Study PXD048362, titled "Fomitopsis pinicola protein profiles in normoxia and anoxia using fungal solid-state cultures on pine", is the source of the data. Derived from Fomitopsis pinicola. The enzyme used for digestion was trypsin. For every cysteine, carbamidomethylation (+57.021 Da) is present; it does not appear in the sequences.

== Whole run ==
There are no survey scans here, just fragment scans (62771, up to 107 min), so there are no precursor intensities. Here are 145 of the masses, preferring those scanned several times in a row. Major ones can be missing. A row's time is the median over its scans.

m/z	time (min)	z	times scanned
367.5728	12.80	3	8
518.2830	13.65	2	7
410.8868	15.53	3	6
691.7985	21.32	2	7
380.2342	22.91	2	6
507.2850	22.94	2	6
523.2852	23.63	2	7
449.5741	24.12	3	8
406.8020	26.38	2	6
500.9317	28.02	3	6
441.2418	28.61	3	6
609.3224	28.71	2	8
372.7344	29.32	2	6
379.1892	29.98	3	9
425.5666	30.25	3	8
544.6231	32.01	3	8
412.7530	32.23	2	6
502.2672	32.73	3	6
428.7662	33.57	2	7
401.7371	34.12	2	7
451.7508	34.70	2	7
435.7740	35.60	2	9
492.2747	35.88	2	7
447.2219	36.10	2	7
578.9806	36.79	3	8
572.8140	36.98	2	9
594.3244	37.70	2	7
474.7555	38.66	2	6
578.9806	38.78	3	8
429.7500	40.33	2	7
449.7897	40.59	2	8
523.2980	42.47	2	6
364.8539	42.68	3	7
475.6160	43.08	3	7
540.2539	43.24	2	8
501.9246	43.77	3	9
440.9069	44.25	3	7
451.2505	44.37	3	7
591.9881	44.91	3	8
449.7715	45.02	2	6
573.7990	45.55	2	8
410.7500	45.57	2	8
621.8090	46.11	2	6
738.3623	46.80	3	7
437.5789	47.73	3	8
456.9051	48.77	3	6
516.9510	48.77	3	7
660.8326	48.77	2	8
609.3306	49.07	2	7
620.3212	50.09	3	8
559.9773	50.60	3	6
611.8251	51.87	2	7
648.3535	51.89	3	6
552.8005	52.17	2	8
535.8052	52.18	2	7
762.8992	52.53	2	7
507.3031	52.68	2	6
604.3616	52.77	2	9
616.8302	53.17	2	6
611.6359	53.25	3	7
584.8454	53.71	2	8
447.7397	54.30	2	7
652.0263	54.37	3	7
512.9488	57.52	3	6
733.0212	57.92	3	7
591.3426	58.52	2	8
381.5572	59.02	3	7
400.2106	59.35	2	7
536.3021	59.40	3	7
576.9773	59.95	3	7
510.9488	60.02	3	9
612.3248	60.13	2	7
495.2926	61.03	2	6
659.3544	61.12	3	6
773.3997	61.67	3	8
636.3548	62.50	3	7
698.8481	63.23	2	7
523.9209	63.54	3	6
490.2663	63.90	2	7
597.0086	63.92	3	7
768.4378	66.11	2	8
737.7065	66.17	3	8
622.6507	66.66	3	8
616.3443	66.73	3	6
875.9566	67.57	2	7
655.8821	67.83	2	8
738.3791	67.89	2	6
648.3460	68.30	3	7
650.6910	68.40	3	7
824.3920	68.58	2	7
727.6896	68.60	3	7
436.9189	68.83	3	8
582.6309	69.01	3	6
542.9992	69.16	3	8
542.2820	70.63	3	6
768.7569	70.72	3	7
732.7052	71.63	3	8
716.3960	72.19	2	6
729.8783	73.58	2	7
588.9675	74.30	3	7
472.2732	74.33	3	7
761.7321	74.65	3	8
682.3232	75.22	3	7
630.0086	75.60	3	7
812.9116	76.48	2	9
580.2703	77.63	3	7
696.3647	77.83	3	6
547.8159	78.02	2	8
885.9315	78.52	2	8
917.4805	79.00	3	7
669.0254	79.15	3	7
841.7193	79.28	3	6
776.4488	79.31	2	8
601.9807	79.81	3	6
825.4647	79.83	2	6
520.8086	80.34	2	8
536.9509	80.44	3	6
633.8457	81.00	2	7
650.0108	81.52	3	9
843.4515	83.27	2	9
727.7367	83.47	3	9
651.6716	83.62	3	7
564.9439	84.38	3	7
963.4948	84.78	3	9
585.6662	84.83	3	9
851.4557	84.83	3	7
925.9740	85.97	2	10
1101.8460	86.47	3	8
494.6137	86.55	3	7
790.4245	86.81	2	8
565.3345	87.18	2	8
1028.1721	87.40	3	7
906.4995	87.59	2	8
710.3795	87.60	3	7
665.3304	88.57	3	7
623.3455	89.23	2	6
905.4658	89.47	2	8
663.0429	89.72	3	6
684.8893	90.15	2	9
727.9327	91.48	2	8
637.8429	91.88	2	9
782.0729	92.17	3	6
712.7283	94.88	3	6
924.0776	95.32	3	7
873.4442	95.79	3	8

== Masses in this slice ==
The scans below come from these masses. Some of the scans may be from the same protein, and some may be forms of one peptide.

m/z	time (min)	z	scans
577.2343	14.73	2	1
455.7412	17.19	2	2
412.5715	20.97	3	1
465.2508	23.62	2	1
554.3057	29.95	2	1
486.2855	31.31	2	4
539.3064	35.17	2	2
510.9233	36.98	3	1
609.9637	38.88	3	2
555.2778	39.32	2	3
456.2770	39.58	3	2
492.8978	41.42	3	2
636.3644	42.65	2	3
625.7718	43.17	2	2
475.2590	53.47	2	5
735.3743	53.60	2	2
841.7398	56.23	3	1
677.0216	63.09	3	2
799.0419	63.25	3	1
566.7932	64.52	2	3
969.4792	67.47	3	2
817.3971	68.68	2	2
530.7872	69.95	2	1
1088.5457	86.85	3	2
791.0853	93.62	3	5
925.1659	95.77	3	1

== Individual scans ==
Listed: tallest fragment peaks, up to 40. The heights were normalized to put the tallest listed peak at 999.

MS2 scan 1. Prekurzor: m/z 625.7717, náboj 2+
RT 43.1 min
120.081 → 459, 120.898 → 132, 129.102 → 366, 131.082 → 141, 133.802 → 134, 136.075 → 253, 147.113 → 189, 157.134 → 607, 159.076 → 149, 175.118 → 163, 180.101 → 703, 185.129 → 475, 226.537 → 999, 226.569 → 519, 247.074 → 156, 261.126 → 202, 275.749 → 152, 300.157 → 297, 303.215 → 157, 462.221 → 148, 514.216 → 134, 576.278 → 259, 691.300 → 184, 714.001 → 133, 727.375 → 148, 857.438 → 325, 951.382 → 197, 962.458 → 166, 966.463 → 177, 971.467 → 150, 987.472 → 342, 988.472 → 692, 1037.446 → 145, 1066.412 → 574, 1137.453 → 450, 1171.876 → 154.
What each peak is:
147.113	y1 +K
576.278	y5
691.300	y6 +D
951.382	y8 +ME
1066.412	y9 +D
1137.453	y10 +A
185.129	b2 +IA
300.157	b3 +D
129.102	y1-H2O
157.134	a2
Peptide: IADMEDGGWEK (confidence 99%)
Protein: Glucose-6-phosphate 1-epimerase (FOMPIDRAFT_1157441, S8EGT8, Fomitopsis schrenkii)

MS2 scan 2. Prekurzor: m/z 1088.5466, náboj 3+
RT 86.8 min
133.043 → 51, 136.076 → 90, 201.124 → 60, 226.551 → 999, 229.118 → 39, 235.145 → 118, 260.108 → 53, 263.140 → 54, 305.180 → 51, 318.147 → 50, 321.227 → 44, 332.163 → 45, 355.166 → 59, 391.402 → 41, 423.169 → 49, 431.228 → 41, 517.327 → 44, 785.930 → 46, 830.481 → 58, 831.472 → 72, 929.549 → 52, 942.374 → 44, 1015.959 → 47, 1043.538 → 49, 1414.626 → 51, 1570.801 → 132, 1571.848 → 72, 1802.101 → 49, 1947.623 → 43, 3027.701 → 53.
What each peak is:
305.180	y3 +SAK
517.327	y5 +VL
830.481	y8 +GQQ
929.549	y9 +V
1570.801	y15
785.930	y15²⁺
263.140	b2 +YV
423.169	b3 +C
201.124	y2-NH3
235.145	a2
318.147	PGY internal
133.043	Imm-C(cam)
136.076	Imm-Y
Peptide: YVCVEPGYVHGFATLPAGETWVGQQVLSAK (confidence 60%)
Protein: Glucose-6-phosphate 1-epimerase (FOMPIDRAFT_1157441, S8EGT8, Fomitopsis schrenkii), if the peptide is right

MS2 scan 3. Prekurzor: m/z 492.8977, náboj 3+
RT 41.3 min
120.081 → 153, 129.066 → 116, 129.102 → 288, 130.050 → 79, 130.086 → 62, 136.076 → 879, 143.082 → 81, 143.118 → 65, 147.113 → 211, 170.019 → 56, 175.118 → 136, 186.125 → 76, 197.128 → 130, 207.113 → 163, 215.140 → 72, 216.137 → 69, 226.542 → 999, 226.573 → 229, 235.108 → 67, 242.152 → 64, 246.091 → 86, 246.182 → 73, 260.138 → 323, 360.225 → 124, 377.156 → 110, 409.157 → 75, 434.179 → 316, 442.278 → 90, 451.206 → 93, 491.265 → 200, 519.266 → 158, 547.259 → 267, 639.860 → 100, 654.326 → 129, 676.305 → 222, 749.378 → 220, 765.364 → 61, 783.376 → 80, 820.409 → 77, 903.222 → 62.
What each peak is:
147.113	y1 +K
246.182	y2 +V
360.225	y3 +N
491.265	y4 +M
654.326	y5 +Y
783.376	y6 +E
129.102	y1-H2O
130.086	y1-NH3
765.364	y6-H2O
377.156	b4-H2O
434.179	b5-H2O
547.259	b6-H2O
676.305	b7-H2O
409.157	YMN internal
136.076	Imm-Y
Peptide: EGAHGIEEYMNVK (confidence 99%)
Protein: Succinate-semialdehyde dehydrogenase (FOMPIDRAFT_1024502, S8FKC8, Fomitopsis schrenkii)

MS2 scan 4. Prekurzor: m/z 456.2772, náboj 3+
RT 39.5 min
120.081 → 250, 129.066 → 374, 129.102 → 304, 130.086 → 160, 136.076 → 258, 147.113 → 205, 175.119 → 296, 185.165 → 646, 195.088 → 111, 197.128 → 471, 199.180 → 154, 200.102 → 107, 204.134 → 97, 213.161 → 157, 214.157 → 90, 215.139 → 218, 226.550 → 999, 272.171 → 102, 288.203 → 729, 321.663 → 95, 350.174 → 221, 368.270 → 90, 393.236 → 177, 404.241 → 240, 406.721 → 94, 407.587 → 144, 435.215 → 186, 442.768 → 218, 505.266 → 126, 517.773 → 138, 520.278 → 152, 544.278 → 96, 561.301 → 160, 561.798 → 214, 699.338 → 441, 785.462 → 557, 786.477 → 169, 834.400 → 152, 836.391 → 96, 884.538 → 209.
What each peak is:
147.113	y1 +K
204.134	y2 +G
785.462	y8
393.236	y8²⁺
884.538	y9 +V
442.768	y9²⁺
129.066	b2 +GA
129.102	y1-H2O
130.086	y1-NH3
Peptide: GAQLLVGGTRLPGK (confidence 90%)
Protein: Succinate-semialdehyde dehydrogenase (FOMPIDRAFT_1024502, S8FKC8, Fomitopsis schrenkii)

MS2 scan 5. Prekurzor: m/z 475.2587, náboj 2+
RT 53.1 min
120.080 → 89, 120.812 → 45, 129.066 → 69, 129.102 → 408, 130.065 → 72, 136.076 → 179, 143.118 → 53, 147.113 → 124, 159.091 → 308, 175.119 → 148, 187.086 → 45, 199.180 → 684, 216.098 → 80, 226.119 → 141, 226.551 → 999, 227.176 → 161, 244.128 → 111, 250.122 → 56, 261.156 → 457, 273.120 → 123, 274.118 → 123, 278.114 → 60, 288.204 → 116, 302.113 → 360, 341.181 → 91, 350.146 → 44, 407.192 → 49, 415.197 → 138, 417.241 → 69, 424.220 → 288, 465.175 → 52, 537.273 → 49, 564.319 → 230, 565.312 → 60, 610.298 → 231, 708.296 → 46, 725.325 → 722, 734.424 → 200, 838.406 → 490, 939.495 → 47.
What each peak is:
175.119	y1 +R
288.204	y2 +L
417.241	y3 +E
564.319	y4 +F
734.424	y6 +GI
216.098	b2 +TN
273.120	b3 +G
120.080	Imm-F
Peptide: TNGIFELR (confidence 90%)
Protein: SCP2 domain-containing protein (FOMPIDRAFT_1029896, S8FIZ7, Fomitopsis schrenkii)
Probable co-eluting peptide: ILDWYNK (2+), giving y1 147.113, b2 227.176, y2 261.156, y3 424.220, y4 610.298, y5 725.325, y6 838.406

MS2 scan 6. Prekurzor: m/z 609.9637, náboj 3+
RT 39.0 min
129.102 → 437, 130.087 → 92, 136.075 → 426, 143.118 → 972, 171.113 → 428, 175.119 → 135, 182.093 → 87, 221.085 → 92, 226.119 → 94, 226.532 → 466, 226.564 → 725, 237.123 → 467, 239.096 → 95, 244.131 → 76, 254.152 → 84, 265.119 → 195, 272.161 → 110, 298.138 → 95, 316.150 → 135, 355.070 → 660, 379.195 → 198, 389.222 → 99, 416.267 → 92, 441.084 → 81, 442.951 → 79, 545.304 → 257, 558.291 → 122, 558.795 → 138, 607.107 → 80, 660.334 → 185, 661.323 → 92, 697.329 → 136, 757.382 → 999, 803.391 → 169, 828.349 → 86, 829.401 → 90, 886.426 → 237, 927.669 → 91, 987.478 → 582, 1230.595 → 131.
What each peak is:
175.119	y1 +R
416.267	y3 +QL
545.304	y4 +E
660.334	y5 +D
757.382	y6 +P
379.195	y6²⁺
886.426	y7 +E
987.478	y8 +T
558.291	y9²⁺ +K
1230.595	y10 +D
697.329	y11²⁺ +Y
171.113	b2 +GL
272.161	b3 +T
254.152	b3-H2O
143.118	a2
237.123	TY-CO internal
244.131	DK internal
265.119	TY internal
136.075	Imm-Y
558.795	y9²⁺ M+1
Peptide: GLTYYDKTEPDEQLR (confidence 99%)
Protein: Glucose-6-phosphate 1-epimerase (FOMPIDRAFT_1157441, S8EGT8, Fomitopsis schrenkii)

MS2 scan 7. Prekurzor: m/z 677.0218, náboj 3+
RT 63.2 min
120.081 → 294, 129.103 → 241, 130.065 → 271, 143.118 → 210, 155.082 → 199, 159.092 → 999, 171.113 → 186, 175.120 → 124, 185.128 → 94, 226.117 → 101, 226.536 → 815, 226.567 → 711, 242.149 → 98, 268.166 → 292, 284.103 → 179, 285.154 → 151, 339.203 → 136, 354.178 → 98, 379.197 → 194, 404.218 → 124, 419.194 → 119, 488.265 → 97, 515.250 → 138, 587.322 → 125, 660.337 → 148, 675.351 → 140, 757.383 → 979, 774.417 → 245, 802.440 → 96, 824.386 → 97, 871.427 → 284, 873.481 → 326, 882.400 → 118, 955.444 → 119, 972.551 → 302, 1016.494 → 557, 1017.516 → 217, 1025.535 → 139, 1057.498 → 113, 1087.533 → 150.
What each peak is:
404.218	y4
660.337	y6 +QQ
757.383	y7 +P
379.197	y7²⁺
871.427	y8 +N
1057.498	y9 +W
171.113	b2 +AV
285.154	b3 +N
675.351	b6 +FKD
774.417	b7 +V
873.481	b8 +V
972.551	b9 +V
129.103	y1-H2O
515.250	y5-NH3
143.118	a2
226.117	PQ internal
354.178	PQQ internal
120.081	Imm-F
159.092	Imm-W
Peptide: AVNFKDVVVWNPQQEGAK (confidence 99%)
Protein: Glucose-6-phosphate 1-epimerase (FOMPIDRAFT_1157441, S8EGT8, Fomitopsis schrenkii)

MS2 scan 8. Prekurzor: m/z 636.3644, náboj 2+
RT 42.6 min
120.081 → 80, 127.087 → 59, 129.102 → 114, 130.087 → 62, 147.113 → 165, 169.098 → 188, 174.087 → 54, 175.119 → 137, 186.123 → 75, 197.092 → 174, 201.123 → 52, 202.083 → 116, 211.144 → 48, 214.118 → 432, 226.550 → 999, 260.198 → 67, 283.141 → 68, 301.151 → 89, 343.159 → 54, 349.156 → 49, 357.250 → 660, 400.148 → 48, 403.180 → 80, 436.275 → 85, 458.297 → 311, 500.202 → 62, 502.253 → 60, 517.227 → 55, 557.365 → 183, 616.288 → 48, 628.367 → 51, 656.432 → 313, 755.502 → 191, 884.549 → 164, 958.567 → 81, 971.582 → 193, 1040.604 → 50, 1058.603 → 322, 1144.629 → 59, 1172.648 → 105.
What each peak is:
147.113	y1 +K
260.198	y2 +L
357.250	y3 +P
458.297	y4 +T
557.365	y5 +V
656.432	y6 +V
755.502	y7 +V
884.549	y8 +E
971.582	y9 +S
1058.603	y10 +S
1172.648	y11 +N
214.118	b2 +VN
301.151	b3 +S
517.227	b5 +SE
616.288	b6 +V
129.102	y1-H2O
130.087	y1-NH3
1040.604	y10-H2O
197.092	b2-NH3
283.141	b3-H2O
500.202	b5-NH3
186.123	a2
174.087	NS-CO internal
201.123	VT internal
202.083	NS internal
211.144	PL internal
403.180	SSEV internal
Peptide: VNSSEVVVTPLK (confidence 99%)
Protein: Glucose-6-phosphate 1-epimerase (FOMPIDRAFT_1157441, S8EGT8, Fomitopsis schrenkii)

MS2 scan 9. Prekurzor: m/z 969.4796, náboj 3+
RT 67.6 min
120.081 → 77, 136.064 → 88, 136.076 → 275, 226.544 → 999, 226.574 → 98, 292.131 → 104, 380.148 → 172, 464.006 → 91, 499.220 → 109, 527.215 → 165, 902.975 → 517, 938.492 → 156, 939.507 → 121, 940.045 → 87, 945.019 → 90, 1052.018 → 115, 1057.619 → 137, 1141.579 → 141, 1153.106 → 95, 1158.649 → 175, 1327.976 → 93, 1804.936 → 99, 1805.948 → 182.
What each peak is:
1057.619	y9
1158.649	y10 +T
1804.936	y16
902.975	y16²⁺
938.492	y17²⁺ +A
380.148	b3 +YTD
527.215	b4 +F
499.220	a4
292.131	YQ internal
120.081	Imm-F
136.076	Imm-Y
1805.948	y16 M+1
Peptide: YTDFVYQNAPGTYEVTSPTNKIE[Methyl]VR (confidence 20%) / YTDFVYQNAPGTYEVTSPTNK[Methyl]IEVR (confidence 10%)
Positional isomers that this scan does not fully resolve.
Protein: Glucose-6-phosphate 1-epimerase (FOMPIDRAFT_1157441, S8EGT8, Fomitopsis schrenkii), if the peptide is right

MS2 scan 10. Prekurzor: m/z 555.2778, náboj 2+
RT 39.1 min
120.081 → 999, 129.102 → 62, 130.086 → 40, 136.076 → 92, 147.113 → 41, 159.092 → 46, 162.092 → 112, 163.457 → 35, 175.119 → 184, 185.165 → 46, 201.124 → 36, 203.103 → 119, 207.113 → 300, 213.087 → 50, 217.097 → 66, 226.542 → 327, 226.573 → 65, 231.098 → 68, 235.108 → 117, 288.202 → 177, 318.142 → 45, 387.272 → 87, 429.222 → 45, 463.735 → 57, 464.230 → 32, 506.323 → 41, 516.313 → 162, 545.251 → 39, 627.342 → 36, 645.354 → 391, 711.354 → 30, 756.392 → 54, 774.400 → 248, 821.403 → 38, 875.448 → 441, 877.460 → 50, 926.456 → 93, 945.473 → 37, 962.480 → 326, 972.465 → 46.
What each peak is:
175.119	y1 +R
288.202	y2 +L
387.272	y3 +V
516.313	y4 +E
645.354	y5 +E
774.400	y6 +E
875.448	y7 +T
962.480	y8 +S
235.108	b2 +FS
627.342	y5-H2O
756.392	y6-H2O
429.222	y7-H2O²⁺
217.097	b2-H2O
318.142	b3-H2O
207.113	a2
203.103	TE-CO internal
213.087	TE-H2O internal
231.098	TE internal
120.081	Imm-F
Peptide: FSTEEEVLR (confidence 99%)
Protein: Succinate-semialdehyde dehydrogenase (FOMPIDRAFT_1024502, S8FKC8, Fomitopsis schrenkii)

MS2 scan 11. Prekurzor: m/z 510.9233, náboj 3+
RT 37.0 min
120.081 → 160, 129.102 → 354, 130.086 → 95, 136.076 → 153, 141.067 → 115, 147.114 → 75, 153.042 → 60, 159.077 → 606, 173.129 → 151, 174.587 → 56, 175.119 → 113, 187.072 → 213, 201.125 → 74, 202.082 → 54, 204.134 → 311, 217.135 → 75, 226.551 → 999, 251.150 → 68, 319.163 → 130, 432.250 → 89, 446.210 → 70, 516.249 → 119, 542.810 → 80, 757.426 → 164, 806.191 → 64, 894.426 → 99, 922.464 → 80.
What each peak is:
147.114	y1 +K
204.134	y2 +G
319.163	y3 +D
432.250	y4 +I
894.426	y8
516.249	y9²⁺ +H
187.072	b2 +DA
129.102	y1-H2O
130.086	y1-NH3
159.077	a2
173.129	SL-CO internal
201.125	SL internal
251.150	IH internal
136.076	Imm-Y
Peptide: DASLIHNQGYIDGK (confidence 99%)
Protein: Succinate-semialdehyde dehydrogenase (FOMPIDRAFT_1024502, S8FKC8, Fomitopsis schrenkii)

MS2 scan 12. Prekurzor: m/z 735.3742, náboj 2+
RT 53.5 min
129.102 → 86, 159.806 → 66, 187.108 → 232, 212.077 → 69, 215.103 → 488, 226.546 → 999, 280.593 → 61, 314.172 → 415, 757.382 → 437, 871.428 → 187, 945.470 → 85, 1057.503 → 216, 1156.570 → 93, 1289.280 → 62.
Compared with scan 7, the neutral mass is about 559.31 Da lighter. Recurring here: scan 7's y7, y8 and y9. Shifted by that mass: scan 7's b7 to 215.103 (b2 here), b8 to 314.172 (b3 here).
What each peak is:
757.382	y7
871.428	y8 +N
1057.503	y9 +W
1156.570	y10 +V
215.103	b2 +DV
314.172	b3 +V
129.102	y1-H2O
187.108	a2
Peptide: DVVVWNPQQEGAK (confidence 90%)
Protein: Glucose-6-phosphate 1-epimerase (FOMPIDRAFT_1157441, S8EGT8, Fomitopsis schrenkii)

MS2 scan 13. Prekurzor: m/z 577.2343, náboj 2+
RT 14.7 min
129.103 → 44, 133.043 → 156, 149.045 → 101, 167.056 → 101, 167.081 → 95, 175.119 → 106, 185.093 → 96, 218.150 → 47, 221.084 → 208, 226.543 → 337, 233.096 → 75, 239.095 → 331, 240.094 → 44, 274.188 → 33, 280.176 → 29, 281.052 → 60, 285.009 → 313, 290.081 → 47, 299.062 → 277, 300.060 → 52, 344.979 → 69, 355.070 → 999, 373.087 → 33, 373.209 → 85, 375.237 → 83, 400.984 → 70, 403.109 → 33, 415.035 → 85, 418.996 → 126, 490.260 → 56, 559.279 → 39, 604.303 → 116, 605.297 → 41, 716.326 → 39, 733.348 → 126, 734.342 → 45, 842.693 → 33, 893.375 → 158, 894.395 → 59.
What each peak is:
175.119	y1 +R
274.188	y2 +V
375.237	y3 +T
490.260	y4 +D
604.303	y5 +N
733.348	y6 +E
893.375	y7 +C
716.326	y6-NH3
403.109	b3-H2O
233.096	a2
133.043	Imm-C(cam)
Peptide: EMCENDTVR (confidence 99%)
Protein: Succinate-semialdehyde dehydrogenase (FOMPIDRAFT_1024502, S8FKC8, Fomitopsis schrenkii)

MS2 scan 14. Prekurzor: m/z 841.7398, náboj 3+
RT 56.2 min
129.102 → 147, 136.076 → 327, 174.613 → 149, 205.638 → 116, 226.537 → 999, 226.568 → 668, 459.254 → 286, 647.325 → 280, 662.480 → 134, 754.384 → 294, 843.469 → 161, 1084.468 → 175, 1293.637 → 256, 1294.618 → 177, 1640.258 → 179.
What each peak is:
459.254	y4
647.325	y6 +TS
1293.637	y12
754.384	b6
129.102	y1-H2O
136.076	Imm-Y
Peptide: KYTDFVYQNAPGTYEVTSPTNK (confidence 60%)
Protein: Glucose-6-phosphate 1-epimerase (FOMPIDRAFT_1157441, S8EGT8, Fomitopsis schrenkii), if the peptide is right

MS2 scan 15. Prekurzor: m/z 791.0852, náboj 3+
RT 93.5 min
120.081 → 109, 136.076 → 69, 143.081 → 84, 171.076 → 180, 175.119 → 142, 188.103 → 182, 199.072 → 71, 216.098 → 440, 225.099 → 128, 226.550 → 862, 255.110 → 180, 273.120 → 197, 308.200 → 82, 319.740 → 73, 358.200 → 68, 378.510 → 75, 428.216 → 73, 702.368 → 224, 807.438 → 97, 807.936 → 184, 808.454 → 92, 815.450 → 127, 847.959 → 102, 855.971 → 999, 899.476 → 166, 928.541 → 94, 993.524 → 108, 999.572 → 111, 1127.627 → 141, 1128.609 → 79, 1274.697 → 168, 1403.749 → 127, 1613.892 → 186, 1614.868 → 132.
What each peak is:
175.119	y1 +R
702.368	y5
815.450	y6 +L
928.541	y7 +L
999.572	y8 +A
1127.627	y9 +Q
1274.697	y10 +F
1403.749	y11 +E
1613.892	y13 +PL
807.438	y13²⁺
855.971	y14²⁺ +P
899.476	y15²⁺ +S
993.524	y17²⁺ +ST
216.098	b2 +NT
273.120	b3 +G
199.072	b2-NH3
255.110	b3-H2O
188.103	a2
308.200	PPL internal
120.081	Imm-F
136.076	Imm-Y
807.936	y13²⁺ M+1
Peptide: NTGLSTSPPLEFQALLHNYIR (confidence 99%)
Protein: Glucose-6-phosphate 1-epimerase (FOMPIDRAFT_1157441, S8EGT8, Fomitopsis schrenkii)

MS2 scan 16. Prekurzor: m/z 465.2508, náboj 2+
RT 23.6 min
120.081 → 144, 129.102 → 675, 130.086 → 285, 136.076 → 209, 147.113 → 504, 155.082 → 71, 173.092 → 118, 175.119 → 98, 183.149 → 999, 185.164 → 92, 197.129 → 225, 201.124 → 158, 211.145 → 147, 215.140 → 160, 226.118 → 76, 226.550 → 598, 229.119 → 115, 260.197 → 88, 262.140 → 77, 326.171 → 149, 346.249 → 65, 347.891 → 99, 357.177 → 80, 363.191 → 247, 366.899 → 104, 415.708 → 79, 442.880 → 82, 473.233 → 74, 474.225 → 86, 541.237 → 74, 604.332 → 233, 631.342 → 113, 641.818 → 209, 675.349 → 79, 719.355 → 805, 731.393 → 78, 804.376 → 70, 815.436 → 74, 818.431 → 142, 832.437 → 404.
What each peak is:
147.113	y1 +K
262.140	y2 +D
363.191	y3 +T
604.332	y5 +LQ
719.355	y6 +D
832.437	y7 +I
211.145	b2 +PI
326.171	b3 +D
129.102	y1-H2O
130.086	y1-NH3
473.233	y4-H2O
474.225	y4-NH3
183.149	a2
201.124	ID-CO internal
229.119	ID internal
357.177	DLQ internal
Peptide: PIDLQTDK (confidence 99%)
Protein: Glucose-6-phosphate 1-epimerase (FOMPIDRAFT_1157441, S8EGT8, Fomitopsis schrenkii)

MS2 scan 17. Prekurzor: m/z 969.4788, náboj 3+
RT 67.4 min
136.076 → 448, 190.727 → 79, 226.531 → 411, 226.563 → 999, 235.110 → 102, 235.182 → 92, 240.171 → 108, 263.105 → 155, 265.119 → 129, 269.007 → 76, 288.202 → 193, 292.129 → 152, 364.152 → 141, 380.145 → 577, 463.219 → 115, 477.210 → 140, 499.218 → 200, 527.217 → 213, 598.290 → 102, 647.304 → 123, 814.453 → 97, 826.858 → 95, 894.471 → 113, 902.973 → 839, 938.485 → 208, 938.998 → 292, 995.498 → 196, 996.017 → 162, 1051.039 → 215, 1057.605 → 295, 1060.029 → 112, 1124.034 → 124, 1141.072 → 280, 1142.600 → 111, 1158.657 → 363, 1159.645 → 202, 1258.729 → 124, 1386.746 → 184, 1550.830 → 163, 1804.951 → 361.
What each peak is:
288.202	y2 +VR[Methyl]
1057.605	y9
1158.657	y10 +T
1386.746	y12 +EV
1804.951	y16
902.973	y16²⁺
938.485	y17²⁺ +A
995.498	y18²⁺ +N
1141.072	y20²⁺ +YQ
265.119	b2 +YT
380.145	b3 +D
527.217	b4 +F
894.471	y16-NH3²⁺
1051.039	y19-NH3²⁺
499.218	a4
263.105	DF internal
292.129	YQ internal
364.152	TDF internal
463.219	TDFV internal
477.210	YQNA internal
647.304	PGTYEV internal
136.076	Imm-Y
Peptide: YTDFVYQNAPGTYEVTSPTNKIEVR[Methyl] (confidence 25%) / YTDFVYQNAPGTYEVTSPTNKIE[Methyl]VR (confidence 10%) / YTDFVYQNAPGTYEVTSPTNK[Methyl]IEVR (confidence 5%)
Positional isomers that this scan does not fully resolve.
Protein: Glucose-6-phosphate 1-epimerase (FOMPIDRAFT_1157441, S8EGT8, Fomitopsis schrenkii), if the peptide is right

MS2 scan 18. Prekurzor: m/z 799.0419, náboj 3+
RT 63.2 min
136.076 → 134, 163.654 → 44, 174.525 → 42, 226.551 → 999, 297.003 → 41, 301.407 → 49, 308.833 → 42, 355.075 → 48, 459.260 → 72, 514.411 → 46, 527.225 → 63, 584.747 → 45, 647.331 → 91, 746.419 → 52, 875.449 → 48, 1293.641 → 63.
What each peak is:
459.260	y4
647.331	y6 +TS
875.449	y8 +EV
1293.641	y12
136.076	Imm-Y
Peptide: YTDFVYQNAPGTYEVTSPTNK (confidence 60%)
Protein: Glucose-6-phosphate 1-epimerase (FOMPIDRAFT_1157441, S8EGT8, Fomitopsis schrenkii), if the peptide is right

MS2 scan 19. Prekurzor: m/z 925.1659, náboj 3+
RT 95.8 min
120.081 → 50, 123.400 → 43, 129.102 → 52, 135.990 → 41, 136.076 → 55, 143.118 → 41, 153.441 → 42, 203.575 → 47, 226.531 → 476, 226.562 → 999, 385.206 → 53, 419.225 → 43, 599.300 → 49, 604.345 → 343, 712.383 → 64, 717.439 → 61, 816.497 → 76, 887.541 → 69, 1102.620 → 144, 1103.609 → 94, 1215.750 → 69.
What each peak is:
604.345	y6
717.439	y7 +I
816.497	y8 +V
887.541	y9 +A
1102.620	y11 +SQ
712.383	b7
129.102	y1-H2O
143.118	a2
385.206	AEAL internal
120.081	Imm-F
Peptide: VAEALEVGM[Oxidation]VGTNTGLISQAVIPFGGVK (confidence 60%)
Protein: Succinate-semialdehyde dehydrogenase (FOMPIDRAFT_1024502, S8FKC8, Fomitopsis schrenkii), if the peptide is right

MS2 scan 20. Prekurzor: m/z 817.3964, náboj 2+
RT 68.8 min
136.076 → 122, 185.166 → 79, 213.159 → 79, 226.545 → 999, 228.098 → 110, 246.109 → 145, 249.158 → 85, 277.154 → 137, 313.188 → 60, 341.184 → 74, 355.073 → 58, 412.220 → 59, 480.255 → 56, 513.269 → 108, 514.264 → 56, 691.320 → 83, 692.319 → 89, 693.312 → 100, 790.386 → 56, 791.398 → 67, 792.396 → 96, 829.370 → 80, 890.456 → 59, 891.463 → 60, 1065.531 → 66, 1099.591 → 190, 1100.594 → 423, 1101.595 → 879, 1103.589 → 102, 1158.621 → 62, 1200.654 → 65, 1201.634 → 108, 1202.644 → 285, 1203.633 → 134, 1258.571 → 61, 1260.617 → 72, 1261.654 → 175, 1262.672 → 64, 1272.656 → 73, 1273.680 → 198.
What each peak is:
480.255	y4
829.370	y7 +YAD
1258.571	y11
277.154	b2 +IY
249.158	a2
136.076	Imm-Y
Peptide: IYVQDSVYADFASR (confidence 90%)
Protein: Succinate-semialdehyde dehydrogenase (FOMPIDRAFT_1024502, S8FKC8, Fomitopsis schrenkii)

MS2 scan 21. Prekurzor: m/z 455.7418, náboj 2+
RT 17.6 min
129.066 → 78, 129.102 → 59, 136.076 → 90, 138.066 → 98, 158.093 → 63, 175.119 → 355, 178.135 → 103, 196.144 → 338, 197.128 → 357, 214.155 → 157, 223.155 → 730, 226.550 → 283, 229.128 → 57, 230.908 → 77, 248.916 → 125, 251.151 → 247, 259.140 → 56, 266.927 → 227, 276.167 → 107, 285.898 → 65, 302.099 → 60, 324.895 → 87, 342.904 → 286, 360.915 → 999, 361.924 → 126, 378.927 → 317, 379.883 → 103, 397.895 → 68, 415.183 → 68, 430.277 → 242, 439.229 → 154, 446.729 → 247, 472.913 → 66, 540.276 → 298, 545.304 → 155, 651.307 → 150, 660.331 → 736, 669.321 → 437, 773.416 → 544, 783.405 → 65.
What each peak is:
175.119	y1 +R
430.277	y4 +ALA
545.304	y5 +D
660.331	y6 +D
773.416	y7 +I
251.151	b2 +HI
158.093	y1-NH3
229.128	y2-NH3
223.155	a2
302.099	DDA internal
415.183	IDDA internal
Peptide: HIDDALAR (confidence 98%)
Protein: Succinate-semialdehyde dehydrogenase (FOMPIDRAFT_1024502, S8FKC8, Fomitopsis schrenkii)

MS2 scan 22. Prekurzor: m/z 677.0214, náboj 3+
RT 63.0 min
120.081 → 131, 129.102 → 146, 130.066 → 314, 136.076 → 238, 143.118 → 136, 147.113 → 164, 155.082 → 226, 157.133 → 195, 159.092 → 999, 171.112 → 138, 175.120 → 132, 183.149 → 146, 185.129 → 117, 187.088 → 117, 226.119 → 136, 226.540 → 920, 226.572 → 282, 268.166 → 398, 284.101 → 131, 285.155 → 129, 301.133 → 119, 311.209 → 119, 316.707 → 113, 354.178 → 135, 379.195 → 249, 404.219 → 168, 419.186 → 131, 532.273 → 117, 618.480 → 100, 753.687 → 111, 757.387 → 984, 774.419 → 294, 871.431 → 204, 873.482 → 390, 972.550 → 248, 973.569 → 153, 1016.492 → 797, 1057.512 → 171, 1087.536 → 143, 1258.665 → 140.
The same precursor as scan 7 and at about the same time. The peaks in common include that scan's b7, b8, b9, y4, y7, y7²⁺, y8 and y9.
What each peak is:
147.113	y1 +K
404.219	y4 +EGA
532.273	y5 +Q
757.387	y7 +PQ
379.195	y7²⁺
871.431	y8 +N
1057.512	y9 +W
171.112	b2 +AV
285.155	b3 +N
774.419	b7
873.482	b8 +V
972.550	b9 +V
129.102	y1-H2O
143.118	a2
226.119	PQ internal
354.178	PQQ internal
120.081	Imm-F
159.092	Imm-W
Peptide: AVNFKDVVVWNPQQEGAK (confidence 99%)
Protein: Glucose-6-phosphate 1-epimerase (FOMPIDRAFT_1157441, S8EGT8, Fomitopsis schrenkii)

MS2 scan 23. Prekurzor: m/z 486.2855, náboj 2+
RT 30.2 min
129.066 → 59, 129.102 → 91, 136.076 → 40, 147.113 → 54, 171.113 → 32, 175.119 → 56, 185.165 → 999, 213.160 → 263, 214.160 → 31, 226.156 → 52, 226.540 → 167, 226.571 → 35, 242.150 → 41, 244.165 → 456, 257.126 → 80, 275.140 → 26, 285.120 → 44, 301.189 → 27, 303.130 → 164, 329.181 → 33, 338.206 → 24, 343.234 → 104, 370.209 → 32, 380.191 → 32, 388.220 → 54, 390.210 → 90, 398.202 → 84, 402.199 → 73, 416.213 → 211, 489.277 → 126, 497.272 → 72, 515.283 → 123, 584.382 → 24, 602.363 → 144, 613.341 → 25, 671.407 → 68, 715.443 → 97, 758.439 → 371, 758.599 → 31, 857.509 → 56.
Against scan 4, the neutral mass is about 395.25 Da lighter. Recurring here: that scan's b2. Shifted by that mass: scan 4's y8 to 390.210 (y4 here), y9 to 489.277 (y5 here).
What each peak is:
175.119	y1 +R
390.210	y4 +GGT
489.277	y5 +V
602.363	y6 +L
715.443	y7 +L
129.066	b2 +GA
257.126	b3 +Q
370.209	b4 +L
Peptide: GAQLLVGGTR (confidence 90%)
Protein: Succinate-semialdehyde dehydrogenase (FOMPIDRAFT_1024502, S8FKC8, Fomitopsis schrenkii)
Probable co-eluting peptide: LVSSGAIVPK (2+), giving y1 147.113, b2 213.160, y2 244.165, y3 343.234, b6 515.283, y7 671.407, y8 758.439, y9 857.509

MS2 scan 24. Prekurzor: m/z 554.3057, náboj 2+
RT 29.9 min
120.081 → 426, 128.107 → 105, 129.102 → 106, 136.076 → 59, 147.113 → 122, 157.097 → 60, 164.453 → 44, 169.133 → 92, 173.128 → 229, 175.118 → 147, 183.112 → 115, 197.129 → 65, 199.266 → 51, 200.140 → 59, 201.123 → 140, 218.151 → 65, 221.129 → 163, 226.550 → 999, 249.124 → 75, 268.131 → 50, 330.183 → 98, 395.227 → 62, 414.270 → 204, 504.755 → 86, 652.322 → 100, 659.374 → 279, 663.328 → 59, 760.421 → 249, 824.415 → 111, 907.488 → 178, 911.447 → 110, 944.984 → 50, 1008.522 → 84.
What each peak is:
147.113	y1 +K
218.151	y2 +A
414.270	y4 +PV
659.374	y7 +GST
760.421	y8 +T
907.488	y9 +F
1008.522	y10 +T
201.123	b2 +VT
129.102	y1-H2O
200.140	y2-H2O
183.112	b2-H2O
330.183	b3-H2O
173.128	a2
169.133	PV-CO internal
197.129	PV internal
221.129	TF-CO internal
249.124	TF internal
120.081	Imm-F
Peptide: VTFTGSTPVAK (confidence 99%)
Protein: Succinate-semialdehyde dehydrogenase (FOMPIDRAFT_1024502, S8FKC8, Fomitopsis schrenkii)

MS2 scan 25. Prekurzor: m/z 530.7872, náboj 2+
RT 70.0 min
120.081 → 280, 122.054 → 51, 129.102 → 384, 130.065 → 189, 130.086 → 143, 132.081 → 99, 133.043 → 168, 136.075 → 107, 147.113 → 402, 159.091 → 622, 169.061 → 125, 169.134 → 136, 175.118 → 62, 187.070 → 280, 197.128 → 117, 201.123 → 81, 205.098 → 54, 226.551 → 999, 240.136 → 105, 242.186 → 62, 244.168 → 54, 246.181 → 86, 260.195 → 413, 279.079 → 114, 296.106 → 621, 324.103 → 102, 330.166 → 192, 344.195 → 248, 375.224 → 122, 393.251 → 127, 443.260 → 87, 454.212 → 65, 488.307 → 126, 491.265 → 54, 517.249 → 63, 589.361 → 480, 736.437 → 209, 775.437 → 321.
What each peak is:
147.113	y1 +K
260.195	y2 +L
375.224	y3 +D
488.307	y4 +I
589.361	y5 +T
775.437	y6 +W
187.070	b2 +EG
129.102	y1-H2O
130.086	y1-NH3
242.186	y2-H2O
169.061	b2-H2O
454.212	b4-H2O
330.166	TID internal
159.091	Imm-W
Peptide: EGVWTIDLK (confidence 99%)
Protein: SCP2 domain-containing protein (FOMPIDRAFT_1029896, S8FIZ7, Fomitopsis schrenkii)

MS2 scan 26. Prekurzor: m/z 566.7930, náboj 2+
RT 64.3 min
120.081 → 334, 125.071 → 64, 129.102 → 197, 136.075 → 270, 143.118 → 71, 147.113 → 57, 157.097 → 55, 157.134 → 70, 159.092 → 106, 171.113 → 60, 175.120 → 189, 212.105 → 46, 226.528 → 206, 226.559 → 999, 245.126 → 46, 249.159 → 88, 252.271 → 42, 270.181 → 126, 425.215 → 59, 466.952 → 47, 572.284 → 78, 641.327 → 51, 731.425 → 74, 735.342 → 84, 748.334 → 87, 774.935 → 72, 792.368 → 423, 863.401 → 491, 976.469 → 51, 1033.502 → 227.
What each peak is:
175.120	y1 +R
425.215	y3 +YS
572.284	y4 +F
735.342	y5 +Y
792.368	y6 +G
863.401	y7 +A
1033.502	y9 +GL
157.097	b2 +VG
270.181	b3 +L
245.126	y2-NH3
129.102	a2
143.118	GL-CO internal
171.113	GL internal
120.081	Imm-F
136.075	Imm-Y
Peptide: VGLAGYFYSR (confidence 99%)
Protein: Succinate-semialdehyde dehydrogenase (FOMPIDRAFT_1024502, S8FKC8, Fomitopsis schrenkii)

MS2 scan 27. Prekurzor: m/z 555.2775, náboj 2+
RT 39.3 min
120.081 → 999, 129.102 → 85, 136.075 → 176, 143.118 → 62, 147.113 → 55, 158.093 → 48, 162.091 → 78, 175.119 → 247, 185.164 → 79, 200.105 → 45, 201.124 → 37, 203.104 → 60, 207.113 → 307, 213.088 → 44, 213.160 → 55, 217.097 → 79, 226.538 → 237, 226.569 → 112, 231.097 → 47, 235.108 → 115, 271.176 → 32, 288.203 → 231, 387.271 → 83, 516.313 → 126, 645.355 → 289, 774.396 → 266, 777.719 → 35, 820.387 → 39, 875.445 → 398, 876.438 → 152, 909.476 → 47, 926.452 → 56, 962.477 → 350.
Same precursor as scan 10 and at about the same time. The peaks in common include scan 10's y1, y2, y3, y4, y5, y6, y7 and y8.
What each peak is:
175.119	y1 +R
288.203	y2 +L
387.271	y3 +V
516.313	y4 +E
645.355	y5 +E
774.396	y6 +E
875.445	y7 +T
962.477	y8 +S
235.108	b2 +FS
158.093	y1-NH3
271.176	y2-NH3
217.097	b2-H2O
207.113	a2
185.164	VL-CO internal
203.104	TE-CO internal
213.088	TE-H2O internal
213.160	VL internal
231.097	TE internal
120.081	Imm-F
Peptide: FSTEEEVLR (confidence 99%)
Protein: Succinate-semialdehyde dehydrogenase (FOMPIDRAFT_1024502, S8FKC8, Fomitopsis schrenkii)

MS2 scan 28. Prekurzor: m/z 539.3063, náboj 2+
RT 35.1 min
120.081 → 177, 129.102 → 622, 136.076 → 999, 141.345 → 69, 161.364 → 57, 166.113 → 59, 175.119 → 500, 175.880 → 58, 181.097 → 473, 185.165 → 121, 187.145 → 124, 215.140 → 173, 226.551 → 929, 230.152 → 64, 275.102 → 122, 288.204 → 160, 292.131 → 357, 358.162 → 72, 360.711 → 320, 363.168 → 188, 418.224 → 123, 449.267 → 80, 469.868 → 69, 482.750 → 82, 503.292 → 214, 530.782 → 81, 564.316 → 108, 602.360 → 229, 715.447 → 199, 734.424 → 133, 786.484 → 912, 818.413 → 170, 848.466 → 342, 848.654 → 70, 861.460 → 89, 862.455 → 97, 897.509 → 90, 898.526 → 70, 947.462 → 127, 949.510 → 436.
Against scan 5, the neutral mass is about 128.10 Da heavier. Recurring here: scan 5's y1, y2, y4 and y6.
What each peak is:
175.119	y1 +R
288.204	y2 +L
564.316	y4 +FE
734.424	y6 +GI
848.466	y7 +N
949.510	y8 +T
230.152	b2 +KT
503.292	IFEL internal
120.081	Imm-F
Peptide: KTNGIFELR (confidence 98%)
Protein: SCP2 domain-containing protein (FOMPIDRAFT_1029896, S8FIZ7, Fomitopsis schrenkii)

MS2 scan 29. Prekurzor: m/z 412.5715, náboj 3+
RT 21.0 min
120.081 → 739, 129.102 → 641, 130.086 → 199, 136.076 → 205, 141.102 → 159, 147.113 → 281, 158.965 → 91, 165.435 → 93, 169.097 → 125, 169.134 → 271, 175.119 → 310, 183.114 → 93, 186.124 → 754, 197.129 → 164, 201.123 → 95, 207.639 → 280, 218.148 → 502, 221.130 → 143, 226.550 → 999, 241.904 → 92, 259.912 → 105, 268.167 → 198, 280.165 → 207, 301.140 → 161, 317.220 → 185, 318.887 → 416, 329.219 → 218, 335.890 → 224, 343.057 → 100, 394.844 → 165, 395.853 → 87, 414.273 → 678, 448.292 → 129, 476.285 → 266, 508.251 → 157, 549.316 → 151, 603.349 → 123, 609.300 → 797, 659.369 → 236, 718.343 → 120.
Relative to scan 24, this peptide measures about 128.10 Da heavier. Recurring here: scan 24's y1, y2, y4 and y7. Shifted by that mass: that scan's b2 to 329.219 (b3 here).
What each peak is:
147.113	y1 +K
218.148	y2 +A
317.220	y3 +V
414.273	y4 +P
207.639	y4²⁺
659.369	y7 +GST
329.219	b3 +KVT
476.285	b4 +F
129.102	y1-H2O
130.086	y1-NH3
201.123	y2-NH3
280.165	b5-H2O²⁺
448.292	a4
268.167	PVA internal
120.081	Imm-F
Peptide: KVTFTGSTPVAK (confidence 99%)
Protein: Succinate-semialdehyde dehydrogenase (FOMPIDRAFT_1024502, S8FKC8, Fomitopsis schrenkii)

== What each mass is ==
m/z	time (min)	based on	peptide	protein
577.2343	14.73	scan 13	EMCENDTVR	Succinate-semialdehyde dehydrogenase (S8FKC8)
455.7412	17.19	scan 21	HIDDALAR	Succinate-semialdehyde dehydrogenase (S8FKC8)
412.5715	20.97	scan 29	KVTFTGSTPVAK	Succinate-semialdehyde dehydrogenase (S8FKC8)
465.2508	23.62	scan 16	PIDLQTDK	Glucose-6-phosphate 1-epimerase (S8EGT8)
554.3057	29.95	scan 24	VTFTGSTPVAK	Succinate-semialdehyde dehydrogenase (S8FKC8)
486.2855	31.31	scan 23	GAQLLVGGTR	Succinate-semialdehyde dehydrogenase (S8FKC8)
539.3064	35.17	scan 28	KTNGIFELR	SCP2 domain-containing protein (S8FIZ7)
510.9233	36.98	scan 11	DASLIHNQGYIDGK	Succinate-semialdehyde dehydrogenase (S8FKC8)
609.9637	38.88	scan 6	GLTYYDKTEPDEQLR	Glucose-6-phosphate 1-epimerase (S8EGT8)
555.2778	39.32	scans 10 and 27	FSTEEEVLR	Succinate-semialdehyde dehydrogenase (S8FKC8)
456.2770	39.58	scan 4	GAQLLVGGTRLPGK	Succinate-semialdehyde dehydrogenase (S8FKC8)
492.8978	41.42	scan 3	EGAHGIEEYMNVK	Succinate-semialdehyde dehydrogenase (S8FKC8)
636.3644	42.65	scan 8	VNSSEVVVTPLK	Glucose-6-phosphate 1-epimerase (S8EGT8)
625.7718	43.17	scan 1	IADMEDGGWEK	Glucose-6-phosphate 1-epimerase (S8EGT8)
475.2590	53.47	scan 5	TNGIFELR	SCP2 domain-containing protein (S8FIZ7)
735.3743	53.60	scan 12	DVVVWNPQQEGAK	Glucose-6-phosphate 1-epimerase (S8EGT8)
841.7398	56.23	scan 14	KYTDFVYQNAPGTYEVTSPTNK (uncertain)	Glucose-6-phosphate 1-epimerase (S8EGT8), if the peptide is right
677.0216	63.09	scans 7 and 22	AVNFKDVVVWNPQQEGAK	Glucose-6-phosphate 1-epimerase (S8EGT8)
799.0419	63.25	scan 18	YTDFVYQNAPGTYEVTSPTNK (uncertain)	Glucose-6-phosphate 1-epimerase (S8EGT8), if the peptide is right
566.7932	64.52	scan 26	VGLAGYFYSR	Succinate-semialdehyde dehydrogenase (S8FKC8)
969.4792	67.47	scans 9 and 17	YTDFVYQNAPGTYEVTSPTNKIEVR[Methyl] (only a guess)	Glucose-6-phosphate 1-epimerase (S8EGT8), if the peptide is right
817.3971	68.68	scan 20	IYVQDSVYADFASR	Succinate-semialdehyde dehydrogenase (S8FKC8)
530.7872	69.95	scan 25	EGVWTIDLK	SCP2 domain-containing protein (S8FIZ7)
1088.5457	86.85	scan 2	YVCVEPGYVHGFATLPAGETWVGQQVLSAK (uncertain)	Glucose-6-phosphate 1-epimerase (S8EGT8), if the peptide is right
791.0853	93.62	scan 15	NTGLSTSPPLEFQALLHNYIR	Glucose-6-phosphate 1-epimerase (S8EGT8)
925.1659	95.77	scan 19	VAEALEVGM[Oxidation]VGTNTGLISQAVIPFGGVK (uncertain)	Succinate-semialdehyde dehydrogenase (S8FKC8), if the peptide is right

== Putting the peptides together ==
- Scans 1, 6, 7, 8, 12, 15, 16 and 22: 7 peptides of Glucose-6-phosphate 1-epimerase (FOMPIDRAFT_1157441, S8EGT8, Fomitopsis schrenkii). These scans cover residues 2-9, 147-194 and 233-261 of its 292 residues. Scans 2, 9, 14, 17 and 18 may belong here too.
- Scans 3, 4, 10, 11, 13, 20, 21, 23, 24, 26, 27 and 29: 11 peptides of Succinate-semialdehyde dehydrogenase (FOMPIDRAFT_1024502, S8FKC8, Fomitopsis schrenkii). These scans cover residues 47-60, 263-283, 339-352, 387-408, 441-449, 456-465 and 507-519 of its 526 residues. Scan 19 may belong here too.
- Scans 5, 25 and 28: 3 peptides of SCP2 domain-containing protein (FOMPIDRAFT_1029896, S8FIZ7, Fomitopsis schrenkii). These scans cover residues 36-44 and 52-60 of its 129 residues.